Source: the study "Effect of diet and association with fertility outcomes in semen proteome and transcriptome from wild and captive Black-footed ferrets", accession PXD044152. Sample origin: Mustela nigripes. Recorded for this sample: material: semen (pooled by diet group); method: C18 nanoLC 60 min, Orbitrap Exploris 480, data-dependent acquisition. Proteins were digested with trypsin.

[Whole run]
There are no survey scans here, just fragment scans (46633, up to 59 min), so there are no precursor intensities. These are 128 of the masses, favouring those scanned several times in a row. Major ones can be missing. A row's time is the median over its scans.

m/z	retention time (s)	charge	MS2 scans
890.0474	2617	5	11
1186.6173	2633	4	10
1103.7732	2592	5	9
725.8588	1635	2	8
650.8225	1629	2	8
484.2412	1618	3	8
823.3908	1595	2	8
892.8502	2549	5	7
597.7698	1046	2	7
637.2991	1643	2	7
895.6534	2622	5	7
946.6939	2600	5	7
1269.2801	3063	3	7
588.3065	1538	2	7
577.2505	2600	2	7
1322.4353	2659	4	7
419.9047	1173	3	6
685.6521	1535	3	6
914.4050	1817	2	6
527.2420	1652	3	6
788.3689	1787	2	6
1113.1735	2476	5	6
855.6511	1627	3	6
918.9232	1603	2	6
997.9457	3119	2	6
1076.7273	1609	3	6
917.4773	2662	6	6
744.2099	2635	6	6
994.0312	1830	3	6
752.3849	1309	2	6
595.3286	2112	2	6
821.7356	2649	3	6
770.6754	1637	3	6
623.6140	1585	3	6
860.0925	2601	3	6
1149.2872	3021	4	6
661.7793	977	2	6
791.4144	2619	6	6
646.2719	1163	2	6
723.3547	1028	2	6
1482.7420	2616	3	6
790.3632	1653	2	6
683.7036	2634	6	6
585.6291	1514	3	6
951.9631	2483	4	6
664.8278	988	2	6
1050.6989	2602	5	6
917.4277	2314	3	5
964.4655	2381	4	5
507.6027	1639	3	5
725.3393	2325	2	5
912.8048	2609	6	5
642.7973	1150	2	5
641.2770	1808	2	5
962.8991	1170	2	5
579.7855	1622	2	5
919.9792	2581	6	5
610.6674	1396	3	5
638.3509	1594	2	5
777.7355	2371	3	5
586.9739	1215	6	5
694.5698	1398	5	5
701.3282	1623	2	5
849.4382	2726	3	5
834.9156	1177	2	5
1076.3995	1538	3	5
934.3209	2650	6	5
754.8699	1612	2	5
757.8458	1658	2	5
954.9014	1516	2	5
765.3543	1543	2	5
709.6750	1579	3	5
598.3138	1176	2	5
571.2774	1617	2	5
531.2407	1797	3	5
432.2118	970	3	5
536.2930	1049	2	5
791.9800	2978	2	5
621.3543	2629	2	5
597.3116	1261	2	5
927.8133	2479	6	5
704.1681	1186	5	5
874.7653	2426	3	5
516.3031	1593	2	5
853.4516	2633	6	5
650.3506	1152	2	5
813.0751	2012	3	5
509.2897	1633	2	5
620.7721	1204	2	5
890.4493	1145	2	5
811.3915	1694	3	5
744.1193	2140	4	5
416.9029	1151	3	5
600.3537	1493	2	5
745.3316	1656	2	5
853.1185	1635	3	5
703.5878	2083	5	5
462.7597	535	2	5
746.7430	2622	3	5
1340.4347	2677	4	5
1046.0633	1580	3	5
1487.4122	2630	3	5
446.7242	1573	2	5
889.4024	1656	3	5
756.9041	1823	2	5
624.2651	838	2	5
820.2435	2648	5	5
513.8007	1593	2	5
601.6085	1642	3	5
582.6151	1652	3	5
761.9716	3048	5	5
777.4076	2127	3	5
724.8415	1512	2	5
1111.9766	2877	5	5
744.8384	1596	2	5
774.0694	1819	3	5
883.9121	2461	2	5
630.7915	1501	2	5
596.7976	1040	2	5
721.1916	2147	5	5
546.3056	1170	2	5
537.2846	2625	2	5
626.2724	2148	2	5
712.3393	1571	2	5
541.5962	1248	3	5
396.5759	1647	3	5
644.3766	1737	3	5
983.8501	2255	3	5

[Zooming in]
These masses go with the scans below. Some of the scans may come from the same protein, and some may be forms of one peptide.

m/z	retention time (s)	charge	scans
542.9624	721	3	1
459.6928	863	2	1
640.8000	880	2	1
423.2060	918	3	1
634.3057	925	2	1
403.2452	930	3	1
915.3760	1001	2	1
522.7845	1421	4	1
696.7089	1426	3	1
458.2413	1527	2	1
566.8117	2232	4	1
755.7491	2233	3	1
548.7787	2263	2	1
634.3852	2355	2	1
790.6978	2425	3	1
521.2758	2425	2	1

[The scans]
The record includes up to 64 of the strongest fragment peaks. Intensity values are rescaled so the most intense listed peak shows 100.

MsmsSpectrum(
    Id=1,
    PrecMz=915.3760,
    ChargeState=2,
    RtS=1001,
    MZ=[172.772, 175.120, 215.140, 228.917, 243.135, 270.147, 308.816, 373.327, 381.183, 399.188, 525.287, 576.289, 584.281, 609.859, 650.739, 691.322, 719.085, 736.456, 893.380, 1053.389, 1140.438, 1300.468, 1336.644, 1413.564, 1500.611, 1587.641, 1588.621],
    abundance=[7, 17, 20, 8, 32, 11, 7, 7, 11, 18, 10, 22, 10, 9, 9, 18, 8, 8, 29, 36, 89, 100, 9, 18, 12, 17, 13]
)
Leading candidate: LESSLC[+57.0215]SC[+57.0215]SDDC[+57.0215]LQR
Probability correct: 99%
From: Ectonucleotide pyrophosphatase/phosphodiesterase family member 3 (ENPP3, M3YTA2, Mustela putorius)
Annotated peaks: [(175.120, "y1 +R"), (576.289, "y4 +C[+57.0215]LQ"), (691.322, "y5 +D"), (893.380, "y7 +SD"), (1053.389, "y8 +C[+57.0215]"), (1140.438, "y9 +S"), (1300.468, "y10 +C[+57.0215]"), (650.739, "y10++"), (1413.564, "y11 +L"), (1500.611, "y12 +S"), (1587.641, "y13 +S"), (243.135, "b2 +LE"), (399.188, "b4-H2O"), (215.140, "a2")]

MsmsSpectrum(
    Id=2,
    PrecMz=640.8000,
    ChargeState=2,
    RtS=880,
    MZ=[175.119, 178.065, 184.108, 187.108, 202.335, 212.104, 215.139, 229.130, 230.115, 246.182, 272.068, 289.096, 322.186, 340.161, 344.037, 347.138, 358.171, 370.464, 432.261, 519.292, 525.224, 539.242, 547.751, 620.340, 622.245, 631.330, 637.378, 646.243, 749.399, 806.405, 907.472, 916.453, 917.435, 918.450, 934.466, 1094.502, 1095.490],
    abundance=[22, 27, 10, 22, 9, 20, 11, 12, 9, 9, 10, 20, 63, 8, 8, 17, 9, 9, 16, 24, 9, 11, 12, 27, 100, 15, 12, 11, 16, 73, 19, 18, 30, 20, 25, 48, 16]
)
Leading candidate: SVC[+57.0215]QGETSWVK
Probability correct: 99%
From: Ectonucleotide pyrophosphatase/phosphodiesterase family member 3 (ENPP3, M3YTA2, Mustela putorius)
Annotated peaks: [(246.182, "y2 +VK"), (432.261, "y3 +W"), (519.292, "y4 +S"), (620.340, "y5 +T"), (806.405, "y7 +GE"), (934.466, "y8 +Q"), (1094.502, "y9 +C[+57.0215]"), (547.751, "y9++"), (187.108, "b2 +SV"), (347.138, "b3 +C[+57.0215]"), (916.453, "y8-H2O"), (917.435, "y8-NH3"), (539.242, "y9-NH3++"), (289.096, "internal-C[+57.0215]Q")]

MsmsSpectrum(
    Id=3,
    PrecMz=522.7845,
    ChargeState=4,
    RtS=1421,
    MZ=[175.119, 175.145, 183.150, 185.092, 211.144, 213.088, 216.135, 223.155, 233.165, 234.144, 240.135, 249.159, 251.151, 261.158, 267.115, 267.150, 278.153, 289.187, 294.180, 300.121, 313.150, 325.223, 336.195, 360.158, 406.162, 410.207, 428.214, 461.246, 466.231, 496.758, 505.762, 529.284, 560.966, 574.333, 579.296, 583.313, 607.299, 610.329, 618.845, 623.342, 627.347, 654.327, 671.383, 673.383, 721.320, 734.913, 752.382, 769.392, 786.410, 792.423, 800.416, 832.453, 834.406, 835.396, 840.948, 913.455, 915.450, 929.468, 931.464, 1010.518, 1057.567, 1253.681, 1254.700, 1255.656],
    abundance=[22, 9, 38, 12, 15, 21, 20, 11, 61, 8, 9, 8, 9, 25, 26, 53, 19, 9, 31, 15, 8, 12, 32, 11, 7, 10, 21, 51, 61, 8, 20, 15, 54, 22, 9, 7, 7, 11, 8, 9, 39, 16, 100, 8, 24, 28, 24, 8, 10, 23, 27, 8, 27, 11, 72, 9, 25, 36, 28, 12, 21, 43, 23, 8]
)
Leading candidate: IFFPDSKPVKEEPLSQAR
Probability correct: 99%
From: Acyl-coenzyme A thioesterase THEM4 (THEM4, A0A8U0S9P8, Mustela putorius)
Annotated peaks: [(175.119, "y1 +R"), (461.246, "y4 +SQA"), (574.333, "y5 +L"), (671.383, "y6 +P"), (336.195, "y6++"), (800.416, "y7 +E"), (929.468, "y8 +E"), (1057.567, "y9 +K"), (529.284, "y9++"), (1253.681, "y11 +PV"), (627.347, "y11++"), (734.913, "y13++ +SK"), (792.423, "y14++ +D"), (840.948, "y15++ +P"), (560.966, "y15+++"), (261.158, "b2 +IF"), (915.450, "b8-NH3"), (233.165, "a2"), (183.150, "internal-PL-CO"), (185.092, "internal-PD-CO"), (211.144, "internal-PL"), (213.088, "internal-PD"), (216.135, "internal-SK"), (300.121, "internal-PDS"), (325.223, "internal-KPV"), (360.158, "internal-FPD"), (428.214, "internal-PDSK")]

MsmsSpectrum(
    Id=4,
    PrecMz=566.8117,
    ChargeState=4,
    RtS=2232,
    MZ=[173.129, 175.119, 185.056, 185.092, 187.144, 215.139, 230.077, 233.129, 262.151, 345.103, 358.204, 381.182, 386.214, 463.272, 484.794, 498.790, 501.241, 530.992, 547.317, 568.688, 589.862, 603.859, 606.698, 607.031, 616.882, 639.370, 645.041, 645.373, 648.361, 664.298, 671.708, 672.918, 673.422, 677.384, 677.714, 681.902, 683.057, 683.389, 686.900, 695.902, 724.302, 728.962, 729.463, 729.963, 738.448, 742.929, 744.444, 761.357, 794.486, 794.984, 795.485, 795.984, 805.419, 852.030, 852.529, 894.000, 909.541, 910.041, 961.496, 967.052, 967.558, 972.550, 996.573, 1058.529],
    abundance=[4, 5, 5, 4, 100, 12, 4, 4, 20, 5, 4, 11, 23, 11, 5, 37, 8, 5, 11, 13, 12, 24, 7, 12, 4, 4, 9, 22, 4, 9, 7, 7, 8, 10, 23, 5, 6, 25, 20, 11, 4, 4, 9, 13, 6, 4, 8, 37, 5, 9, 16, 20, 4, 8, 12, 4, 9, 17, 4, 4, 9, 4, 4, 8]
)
Leading candidate: RRPSAFPLAPLPSLPYDGPGR
Probability correct: 99%
From: Extensin-like (LOC123393527, A0A8U0SFL6, Mustela putorius)
Annotated peaks: [(175.119, "y1 +R"), (386.214, "y4 +GPG"), (501.241, "y5 +D"), (664.298, "y6 +Y"), (761.357, "y7 +P"), (381.182, "y7++"), (1058.529, "y10 +PSL"), (358.204, "b6++"), (463.272, "b8++ +PL"), (996.573, "b9 +A"), (498.790, "b9++"), (547.317, "b10++ +P"), (603.859, "b11++ +L"), (695.902, "b13++ +PS"), (686.900, "b13-H2O++")]

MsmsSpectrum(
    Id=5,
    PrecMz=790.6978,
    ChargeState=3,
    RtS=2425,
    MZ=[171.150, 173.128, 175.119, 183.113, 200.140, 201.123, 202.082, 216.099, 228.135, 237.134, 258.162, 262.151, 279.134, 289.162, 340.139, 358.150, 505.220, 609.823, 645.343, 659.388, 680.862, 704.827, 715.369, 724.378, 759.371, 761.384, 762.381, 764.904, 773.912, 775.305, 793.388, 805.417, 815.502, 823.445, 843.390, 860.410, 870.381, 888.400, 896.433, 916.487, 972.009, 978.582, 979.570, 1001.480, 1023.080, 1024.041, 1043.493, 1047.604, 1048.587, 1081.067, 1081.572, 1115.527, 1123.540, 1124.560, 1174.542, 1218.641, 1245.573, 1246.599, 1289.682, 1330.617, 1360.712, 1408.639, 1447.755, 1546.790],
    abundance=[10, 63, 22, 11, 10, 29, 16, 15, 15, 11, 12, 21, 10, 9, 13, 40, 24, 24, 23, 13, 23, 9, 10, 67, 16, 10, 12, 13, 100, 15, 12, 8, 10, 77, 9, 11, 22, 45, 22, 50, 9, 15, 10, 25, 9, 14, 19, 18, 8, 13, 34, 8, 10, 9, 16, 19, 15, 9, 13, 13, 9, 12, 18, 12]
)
Leading candidate: SLEEGLGFEYAMFHNQVENR
Probability correct: 99%
From: Acyl-coenzyme A thioesterase THEM4 (THEM4, A0A8U0S9P8, Mustela putorius)
Annotated peaks: [(175.119, "y1 +R"), (289.162, "y2 +N"), (645.343, "y5 +QVE"), (759.371, "y6 +N"), (896.433, "y7 +H"), (1043.493, "y8 +F"), (1174.542, "y9 +M"), (1245.573, "y10 +A"), (1408.639, "y11 +Y"), (704.827, "y11++"), (201.123, "b2 +SL"), (183.113, "b2-H2O"), (173.128, "a2"), (228.135, "internal-GLG")]

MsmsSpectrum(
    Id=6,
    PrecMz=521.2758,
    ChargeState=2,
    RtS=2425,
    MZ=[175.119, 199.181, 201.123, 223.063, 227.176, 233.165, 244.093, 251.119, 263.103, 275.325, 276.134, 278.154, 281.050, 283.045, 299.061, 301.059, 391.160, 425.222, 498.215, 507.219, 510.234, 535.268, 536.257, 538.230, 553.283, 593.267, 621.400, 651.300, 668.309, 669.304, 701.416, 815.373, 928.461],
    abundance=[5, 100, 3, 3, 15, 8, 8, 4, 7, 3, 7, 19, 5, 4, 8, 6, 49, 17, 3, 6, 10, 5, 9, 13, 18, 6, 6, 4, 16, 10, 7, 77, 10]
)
Leading candidate: LIFDQFMK
Probability correct: 99%
From: Acyl-coenzyme A thioesterase THEM4 (THEM4, A0A8U0S9P8, Mustela putorius)
Annotated peaks: [(278.154, "y2 +MK"), (425.222, "y3 +F"), (553.283, "y4 +Q"), (668.309, "y5 +D"), (815.373, "y6 +F"), (928.461, "y7 +I"), (227.176, "b2 +LI"), (535.268, "y4-H2O"), (536.257, "y4-NH3"), (199.181, "a2"), (244.093, "internal-DQ"), (263.103, "internal-FD"), (276.134, "internal-QF"), (391.160, "internal-FDQ"), (538.230, "internal-FDQF")]

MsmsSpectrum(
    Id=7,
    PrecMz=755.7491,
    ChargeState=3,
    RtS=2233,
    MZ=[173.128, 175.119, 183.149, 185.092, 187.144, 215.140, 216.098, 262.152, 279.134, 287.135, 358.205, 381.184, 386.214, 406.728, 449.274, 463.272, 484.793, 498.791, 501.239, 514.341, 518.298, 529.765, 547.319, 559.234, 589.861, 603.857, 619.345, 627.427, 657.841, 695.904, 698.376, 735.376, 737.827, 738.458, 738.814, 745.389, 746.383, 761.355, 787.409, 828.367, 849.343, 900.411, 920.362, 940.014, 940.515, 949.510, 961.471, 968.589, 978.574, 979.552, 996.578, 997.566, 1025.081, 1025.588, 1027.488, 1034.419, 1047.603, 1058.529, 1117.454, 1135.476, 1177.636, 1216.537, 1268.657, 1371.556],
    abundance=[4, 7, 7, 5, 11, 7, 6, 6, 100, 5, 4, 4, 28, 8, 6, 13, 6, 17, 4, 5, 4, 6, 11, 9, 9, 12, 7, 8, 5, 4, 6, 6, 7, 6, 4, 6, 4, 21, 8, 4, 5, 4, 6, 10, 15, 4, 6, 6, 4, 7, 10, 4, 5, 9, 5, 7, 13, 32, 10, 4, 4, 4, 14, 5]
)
Leading candidate: RRPSAFPLAPLPSLPYDGPGR at M+1
Probability correct: 99%
From: Extensin-like (LOC123393527, A0A8U0SFL6, Mustela putorius)
Annotated peaks: [(175.119, "y1 +R"), (386.214, "y4 +GPG"), (501.239, "y5 +D"), (761.355, "y7 +PY"), (381.184, "y7++"), (961.471, "y9 +SL"), (1058.529, "y10 +P"), (529.765, "y10++"), (1268.657, "y12 +PL"), (358.205, "b6++"), (406.728, "b7++ +P"), (463.272, "b8++ +L"), (996.578, "b9 +A"), (498.791, "b9++"), (547.319, "b10++ +P"), (603.857, "b11++ +L"), (695.904, "b13++ +PS"), (940.014, "b17++"), (698.376, "b6-NH3"), (978.574, "b9-H2O"), (979.552, "b9-NH3"), (940.515, "b17++ M+1")]

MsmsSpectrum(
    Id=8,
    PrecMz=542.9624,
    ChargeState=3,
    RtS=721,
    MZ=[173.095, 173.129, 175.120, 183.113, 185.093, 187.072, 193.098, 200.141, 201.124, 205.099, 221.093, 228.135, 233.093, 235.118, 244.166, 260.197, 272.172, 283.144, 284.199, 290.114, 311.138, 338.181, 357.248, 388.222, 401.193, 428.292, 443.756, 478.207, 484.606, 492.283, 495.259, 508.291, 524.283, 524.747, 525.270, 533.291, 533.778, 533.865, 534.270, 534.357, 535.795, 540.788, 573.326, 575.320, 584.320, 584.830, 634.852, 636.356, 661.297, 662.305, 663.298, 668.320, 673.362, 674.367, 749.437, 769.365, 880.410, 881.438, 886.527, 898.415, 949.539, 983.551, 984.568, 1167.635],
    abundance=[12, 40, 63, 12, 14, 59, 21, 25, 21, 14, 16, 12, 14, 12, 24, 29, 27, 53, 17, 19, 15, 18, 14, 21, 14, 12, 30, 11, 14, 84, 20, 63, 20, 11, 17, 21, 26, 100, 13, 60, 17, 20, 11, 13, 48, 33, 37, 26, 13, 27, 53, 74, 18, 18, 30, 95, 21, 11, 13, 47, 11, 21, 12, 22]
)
Leading candidate: ASSLTPSPHIQHVPR
Probability correct: 99%
From: Extensin-like (LOC123393527, A0A8U0SFL6, Mustela putorius)
Annotated peaks: [(175.120, "y1 +R"), (272.172, "y2 +P"), (508.291, "y4 +HV"), (636.356, "y5 +Q"), (749.437, "y6 +I"), (443.756, "y7++ +H"), (983.551, "y8 +P"), (492.283, "y8++"), (535.795, "y9++ +S"), (1167.635, "y10 +P"), (584.320, "y10++"), (634.852, "y11++ +T"), (575.320, "y10-H2O++")]

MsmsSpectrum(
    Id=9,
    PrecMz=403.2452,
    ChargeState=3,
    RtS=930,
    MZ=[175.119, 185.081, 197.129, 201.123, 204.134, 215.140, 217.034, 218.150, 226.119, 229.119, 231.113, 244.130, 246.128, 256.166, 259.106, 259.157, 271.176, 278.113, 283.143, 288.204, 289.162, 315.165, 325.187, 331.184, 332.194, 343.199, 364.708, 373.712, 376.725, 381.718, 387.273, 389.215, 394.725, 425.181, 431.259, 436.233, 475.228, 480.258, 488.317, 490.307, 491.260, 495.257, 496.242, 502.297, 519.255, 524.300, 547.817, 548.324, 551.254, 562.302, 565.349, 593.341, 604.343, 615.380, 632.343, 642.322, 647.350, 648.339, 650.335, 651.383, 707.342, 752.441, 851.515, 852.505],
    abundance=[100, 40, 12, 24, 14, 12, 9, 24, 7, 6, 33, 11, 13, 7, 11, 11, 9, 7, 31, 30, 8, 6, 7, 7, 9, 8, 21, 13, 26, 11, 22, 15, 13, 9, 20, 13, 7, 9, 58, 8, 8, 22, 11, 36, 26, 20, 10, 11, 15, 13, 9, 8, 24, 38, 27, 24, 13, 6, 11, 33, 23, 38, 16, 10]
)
Leading candidate: IDKVHLLVDR
Probability correct: 99%
From: Ectonucleotide pyrophosphatase/phosphodiesterase family member 3 (ENPP3, M3YTA2, Mustela putorius)
Annotated peaks: [(175.119, "y1 +R"), (389.215, "y3 +VD"), (502.297, "y4 +L"), (615.380, "y5 +L"), (752.441, "y6 +H"), (376.725, "y6++"), (851.515, "y7 +V"), (490.307, "y8++ +K"), (547.817, "y9++ +D"), (229.119, "b2 +ID"), (593.341, "b5 +KVH"), (201.123, "a2"), (565.349, "a5"), (343.199, "internal-DKV"), (480.258, "internal-DKVH"), (548.324, "y9++ M+1")]

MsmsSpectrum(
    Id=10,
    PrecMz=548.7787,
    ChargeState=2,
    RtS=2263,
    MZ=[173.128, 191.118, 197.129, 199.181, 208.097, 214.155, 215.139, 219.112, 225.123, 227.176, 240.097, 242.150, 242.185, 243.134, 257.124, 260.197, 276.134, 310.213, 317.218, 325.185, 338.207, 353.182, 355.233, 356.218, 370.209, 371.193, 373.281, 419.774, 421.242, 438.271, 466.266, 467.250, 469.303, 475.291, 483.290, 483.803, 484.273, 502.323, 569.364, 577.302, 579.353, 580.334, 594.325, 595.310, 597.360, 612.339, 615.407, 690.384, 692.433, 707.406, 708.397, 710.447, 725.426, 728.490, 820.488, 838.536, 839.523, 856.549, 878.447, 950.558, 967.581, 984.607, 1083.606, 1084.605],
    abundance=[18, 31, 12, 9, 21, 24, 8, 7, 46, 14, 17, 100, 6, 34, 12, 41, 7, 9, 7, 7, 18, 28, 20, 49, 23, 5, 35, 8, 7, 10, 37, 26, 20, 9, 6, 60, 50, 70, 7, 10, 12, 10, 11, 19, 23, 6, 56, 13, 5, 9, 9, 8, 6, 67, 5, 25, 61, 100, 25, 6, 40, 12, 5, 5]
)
Leading candidate: AFGMLMEGLK
Probability correct: 90%
From: Ectonucleotide pyrophosphatase/phosphodiesterase family member 3 (ENPP3, M3YTA2, Mustela putorius)
Annotated peaks: [(260.197, "y2 +LK"), (317.218, "y3 +G"), (577.302, "y5 +ME"), (690.384, "y6 +L"), (878.447, "y8 +GM"), (219.112, "b2 +AF"), (276.134, "b3 +G"), (242.185, "y2-H2O"), (191.118, "a2")]
Looks chimeric with: LQQLIEILK [z=2] - b2 242.150, b3 370.209, y3 373.281, b4 483.290, y4 502.323, y5 615.407, y6 728.490, y7 856.549, y8 984.607

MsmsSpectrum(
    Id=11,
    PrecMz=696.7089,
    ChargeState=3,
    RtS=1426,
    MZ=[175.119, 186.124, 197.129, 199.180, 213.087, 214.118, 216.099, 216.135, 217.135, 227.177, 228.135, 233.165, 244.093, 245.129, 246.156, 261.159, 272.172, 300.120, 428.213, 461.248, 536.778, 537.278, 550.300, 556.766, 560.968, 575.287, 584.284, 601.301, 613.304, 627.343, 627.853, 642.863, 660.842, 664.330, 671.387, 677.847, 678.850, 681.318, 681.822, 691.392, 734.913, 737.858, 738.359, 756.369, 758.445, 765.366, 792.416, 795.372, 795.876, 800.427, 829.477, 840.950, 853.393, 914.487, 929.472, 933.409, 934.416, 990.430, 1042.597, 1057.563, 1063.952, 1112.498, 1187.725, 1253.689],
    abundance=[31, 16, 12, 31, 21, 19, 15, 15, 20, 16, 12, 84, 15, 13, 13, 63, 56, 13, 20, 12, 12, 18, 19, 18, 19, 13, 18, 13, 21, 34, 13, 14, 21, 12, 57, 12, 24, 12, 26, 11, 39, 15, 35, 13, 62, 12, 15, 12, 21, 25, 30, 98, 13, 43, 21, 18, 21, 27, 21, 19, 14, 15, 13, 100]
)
The same neutral mass as scan 3, in a different charge state and at about the same time. Shared peaks include that scan's y8, y9, y11, y11++, y13++, y14++, y15++ and y15+++.
Leading candidate: IFFPDSKPVKEEPLSQAR
Probability correct: 99%
From: Acyl-coenzyme A thioesterase THEM4 (THEM4, A0A8U0S9P8, Mustela putorius)
Annotated peaks: [(175.119, "y1 +R"), (246.156, "y2 +A"), (461.248, "y4 +SQ"), (671.387, "y6 +PL"), (800.427, "y7 +E"), (929.472, "y8 +E"), (1057.563, "y9 +K"), (1253.689, "y11 +PV"), (627.343, "y11++"), (691.392, "y12++ +K"), (734.913, "y13++ +S"), (792.416, "y14++ +D"), (840.950, "y15++ +P"), (560.968, "y15+++"), (914.487, "y16++ +F"), (261.159, "b2 +IF"), (233.165, "a2"), (197.129, "internal-PV"), (213.087, "internal-PD"), (216.099, "internal-SQ"), (216.135, "internal-SK"), (217.135, "internal-FP-CO"), (245.129, "internal-FP"), (300.120, "internal-PDS"), (428.213, "internal-PDSK")]

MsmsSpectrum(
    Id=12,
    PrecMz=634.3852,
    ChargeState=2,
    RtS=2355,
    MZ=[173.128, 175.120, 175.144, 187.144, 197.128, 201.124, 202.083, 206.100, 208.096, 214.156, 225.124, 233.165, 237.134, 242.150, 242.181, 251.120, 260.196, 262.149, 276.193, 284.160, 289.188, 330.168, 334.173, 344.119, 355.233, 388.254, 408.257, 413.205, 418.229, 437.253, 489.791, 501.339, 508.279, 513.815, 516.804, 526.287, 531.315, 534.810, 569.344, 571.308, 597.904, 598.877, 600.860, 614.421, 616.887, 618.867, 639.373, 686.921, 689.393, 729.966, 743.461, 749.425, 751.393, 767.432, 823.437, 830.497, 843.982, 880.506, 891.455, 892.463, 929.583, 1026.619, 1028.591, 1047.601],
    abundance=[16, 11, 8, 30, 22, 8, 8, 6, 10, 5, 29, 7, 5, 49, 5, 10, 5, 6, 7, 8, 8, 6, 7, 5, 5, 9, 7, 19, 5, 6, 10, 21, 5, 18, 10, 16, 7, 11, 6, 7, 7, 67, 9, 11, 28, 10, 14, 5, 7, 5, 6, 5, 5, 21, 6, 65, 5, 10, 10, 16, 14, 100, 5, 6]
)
Leading candidate: LQPVSEILQLK
Probability correct: 99%
From: Ectonucleotide pyrophosphatase/phosphodiesterase family member 3 (ENPP3, M3YTA2, Mustela putorius)
Annotated peaks: [(260.196, "y2 +LK"), (388.254, "y3 +Q"), (501.339, "y4 +L"), (614.421, "y5 +I"), (743.461, "y6 +E"), (830.497, "y7 +S"), (929.583, "y8 +V"), (1026.619, "y9 +P"), (513.815, "y9++"), (242.150, "b2 +LQ"), (767.432, "b7"), (880.506, "b8 +L"), (225.124, "b2-NH3"), (508.279, "b5-NH3"), (749.425, "b7-H2O"), (214.156, "a2"), (197.128, "internal-PV"), (284.160, "internal-PVS"), (330.168, "internal-SEI"), (355.233, "internal-ILQ"), (413.205, "internal-PVSE"), (526.287, "internal-PVSEI"), (639.373, "internal-PVSEIL")]

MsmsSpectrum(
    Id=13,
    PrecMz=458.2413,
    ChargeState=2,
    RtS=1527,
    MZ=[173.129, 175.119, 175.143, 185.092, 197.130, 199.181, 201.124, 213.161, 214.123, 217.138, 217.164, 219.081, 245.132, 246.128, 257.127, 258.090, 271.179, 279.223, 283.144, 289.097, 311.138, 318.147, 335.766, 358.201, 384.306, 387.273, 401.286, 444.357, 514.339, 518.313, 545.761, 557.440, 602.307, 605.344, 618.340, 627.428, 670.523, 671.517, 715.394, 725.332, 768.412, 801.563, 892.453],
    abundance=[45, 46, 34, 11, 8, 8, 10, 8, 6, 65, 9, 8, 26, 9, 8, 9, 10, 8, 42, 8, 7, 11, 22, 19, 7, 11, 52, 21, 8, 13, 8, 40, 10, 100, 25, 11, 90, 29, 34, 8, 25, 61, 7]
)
Leading candidate: FYSMVIR
Probability correct: 99%
From: Bactericidal permeability-increasing protein (BPI, M3Z222, Mustela putorius)
Annotated peaks: [(175.119, "y1 +R"), (387.273, "y3 +VI"), (518.313, "y4 +M"), (605.344, "y5 +S"), (768.412, "y6 +Y"), (311.138, "b2 +FY"), (271.179, "y2-NH3"), (283.144, "a2"), (318.147, "internal-SMV")]

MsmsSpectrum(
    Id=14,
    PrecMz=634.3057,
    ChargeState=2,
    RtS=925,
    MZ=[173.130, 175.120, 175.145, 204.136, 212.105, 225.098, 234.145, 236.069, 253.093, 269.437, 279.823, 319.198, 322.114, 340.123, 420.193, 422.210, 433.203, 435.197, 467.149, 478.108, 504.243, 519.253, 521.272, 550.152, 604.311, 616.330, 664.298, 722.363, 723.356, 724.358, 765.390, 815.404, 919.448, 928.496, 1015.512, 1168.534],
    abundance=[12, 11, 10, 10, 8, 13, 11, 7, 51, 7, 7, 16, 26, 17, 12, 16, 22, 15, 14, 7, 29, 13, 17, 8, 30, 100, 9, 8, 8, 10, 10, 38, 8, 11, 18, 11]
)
Leading candidate: DHSLPNPSWSK
Probability correct: 99%
From: Acyl-coenzyme A thioesterase THEM4 (THEM4, A0A8U0S9P8, Mustela putorius)
Annotated peaks: [(234.145, "y2 +SK"), (604.311, "y5 +PSW"), (815.404, "y7 +PN"), (928.496, "y8 +L"), (1015.512, "y9 +S"), (253.093, "b2 +DH"), (340.123, "b3 +S"), (664.298, "b6 +LPN"), (322.114, "b3-H2O"), (435.197, "b4-H2O"), (225.098, "a2")]

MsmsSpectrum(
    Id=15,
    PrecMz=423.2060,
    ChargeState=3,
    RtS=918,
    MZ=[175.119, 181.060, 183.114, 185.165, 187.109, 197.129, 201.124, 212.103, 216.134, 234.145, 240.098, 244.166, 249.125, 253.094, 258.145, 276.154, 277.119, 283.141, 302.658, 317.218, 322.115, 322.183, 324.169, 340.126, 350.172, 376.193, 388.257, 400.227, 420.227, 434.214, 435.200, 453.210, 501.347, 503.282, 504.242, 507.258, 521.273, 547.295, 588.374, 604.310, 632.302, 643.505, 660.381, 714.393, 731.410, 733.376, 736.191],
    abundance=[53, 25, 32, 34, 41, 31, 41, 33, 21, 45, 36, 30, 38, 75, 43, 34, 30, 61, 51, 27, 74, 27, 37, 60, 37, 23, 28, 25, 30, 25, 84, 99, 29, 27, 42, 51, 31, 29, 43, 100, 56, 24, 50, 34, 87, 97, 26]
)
The same neutral mass as scan 14, at another charge and at about the same time. The peaks in common include that scan's b2, b3, y2 and y5.
Leading candidate: DHSLPNPSWSK
Probability correct: 99%
From: Acyl-coenzyme A thioesterase THEM4 (THEM4, A0A8U0S9P8, Mustela putorius)
Annotated peaks: [(234.145, "y2 +SK"), (420.227, "y3 +W"), (507.258, "y4 +S"), (604.310, "y5 +P"), (302.658, "y5++"), (253.094, "b2 +DH"), (340.126, "b3 +S"), (453.210, "b4 +L"), (216.134, "y2-H2O"), (322.115, "b3-H2O"), (435.200, "b4-H2O")]

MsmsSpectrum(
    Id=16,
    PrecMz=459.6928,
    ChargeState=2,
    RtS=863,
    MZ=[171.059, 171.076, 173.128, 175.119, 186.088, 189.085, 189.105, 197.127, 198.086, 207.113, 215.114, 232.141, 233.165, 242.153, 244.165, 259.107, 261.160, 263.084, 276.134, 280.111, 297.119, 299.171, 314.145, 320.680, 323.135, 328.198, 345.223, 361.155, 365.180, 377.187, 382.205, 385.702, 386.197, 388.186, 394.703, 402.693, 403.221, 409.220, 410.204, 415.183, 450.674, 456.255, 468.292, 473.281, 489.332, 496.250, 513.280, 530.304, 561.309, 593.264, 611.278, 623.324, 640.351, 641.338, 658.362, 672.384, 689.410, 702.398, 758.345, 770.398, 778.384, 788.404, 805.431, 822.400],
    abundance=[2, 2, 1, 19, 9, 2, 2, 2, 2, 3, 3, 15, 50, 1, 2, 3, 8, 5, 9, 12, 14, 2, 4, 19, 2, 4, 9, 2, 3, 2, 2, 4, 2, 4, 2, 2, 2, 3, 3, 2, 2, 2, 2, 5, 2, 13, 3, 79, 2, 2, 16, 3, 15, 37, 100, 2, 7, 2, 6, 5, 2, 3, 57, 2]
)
Leading candidate: C[+57.0215]FDSSFR
Probability correct: 90%
From: Ectonucleotide pyrophosphatase/phosphodiesterase family member 3 (ENPP3, M3YTA2, Mustela putorius)
Annotated peaks: [(175.119, "y1 +R"), (409.220, "y3 +SF"), (496.250, "y4 +S"), (611.278, "y5 +D"), (758.345, "y6 +F"), (593.264, "y5-H2O"), (280.111, "a2")]

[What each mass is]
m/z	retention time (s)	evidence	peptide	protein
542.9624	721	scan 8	ASSLTPSPHIQHVPR	Extensin-like (A0A8U0SFL6)
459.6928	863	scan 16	C[+57.0215]FDSSFR	ENPP3
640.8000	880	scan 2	SVC[+57.0215]QGETSWVK	ENPP3
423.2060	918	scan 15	DHSLPNPSWSK	THEM4
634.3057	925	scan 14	DHSLPNPSWSK	THEM4
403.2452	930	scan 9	IDKVHLLVDR	ENPP3
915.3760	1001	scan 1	LESSLC[+57.0215]SC[+57.0215]SDDC[+57.0215]LQR	ENPP3
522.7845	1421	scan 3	IFFPDSKPVKEEPLSQAR	THEM4
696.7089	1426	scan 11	IFFPDSKPVKEEPLSQAR	THEM4
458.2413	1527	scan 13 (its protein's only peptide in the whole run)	FYSMVIR	BPI (rests on one peptide)
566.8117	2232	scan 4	RRPSAFPLAPLPSLPYDGPGR	Extensin-like (A0A8U0SFL6)
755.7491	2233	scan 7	RRPSAFPLAPLPSLPYDGPGR at M+1	Extensin-like (A0A8U0SFL6)
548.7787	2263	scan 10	AFGMLMEGLK	ENPP3
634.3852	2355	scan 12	LQPVSEILQLK	ENPP3
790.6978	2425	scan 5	SLEEGLGFEYAMFHNQVENR	THEM4
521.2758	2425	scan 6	LIFDQFMK	THEM4

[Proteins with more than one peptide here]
- Scans 1, 2, 9, 10, 12 and 16: 6 peptides of Ectonucleotide pyrophosphatase/phosphodiesterase family member 3 (ENPP3, M3YTA2, Mustela putorius). These scans cover residues 61-67, 111-125, 134-144, 351-360, 458-467 and 857-867 of its 877 residues.
- Scans 3, 5, 6, 11, 14 and 15: 4 peptides of Acyl-coenzyme A thioesterase THEM4 (THEM4, A0A8U0S9P8, Mustela putorius). These scans cover residues 43-53, 57-64, 90-107 and 112-131 of its 238 residues.
- Scans 4, 7 and 8: 2 peptides of Extensin-like (LOC123393527, A0A8U0SFL6, Mustela putorius). These scans cover residues 68-82 and 261-281 of its 289 residues.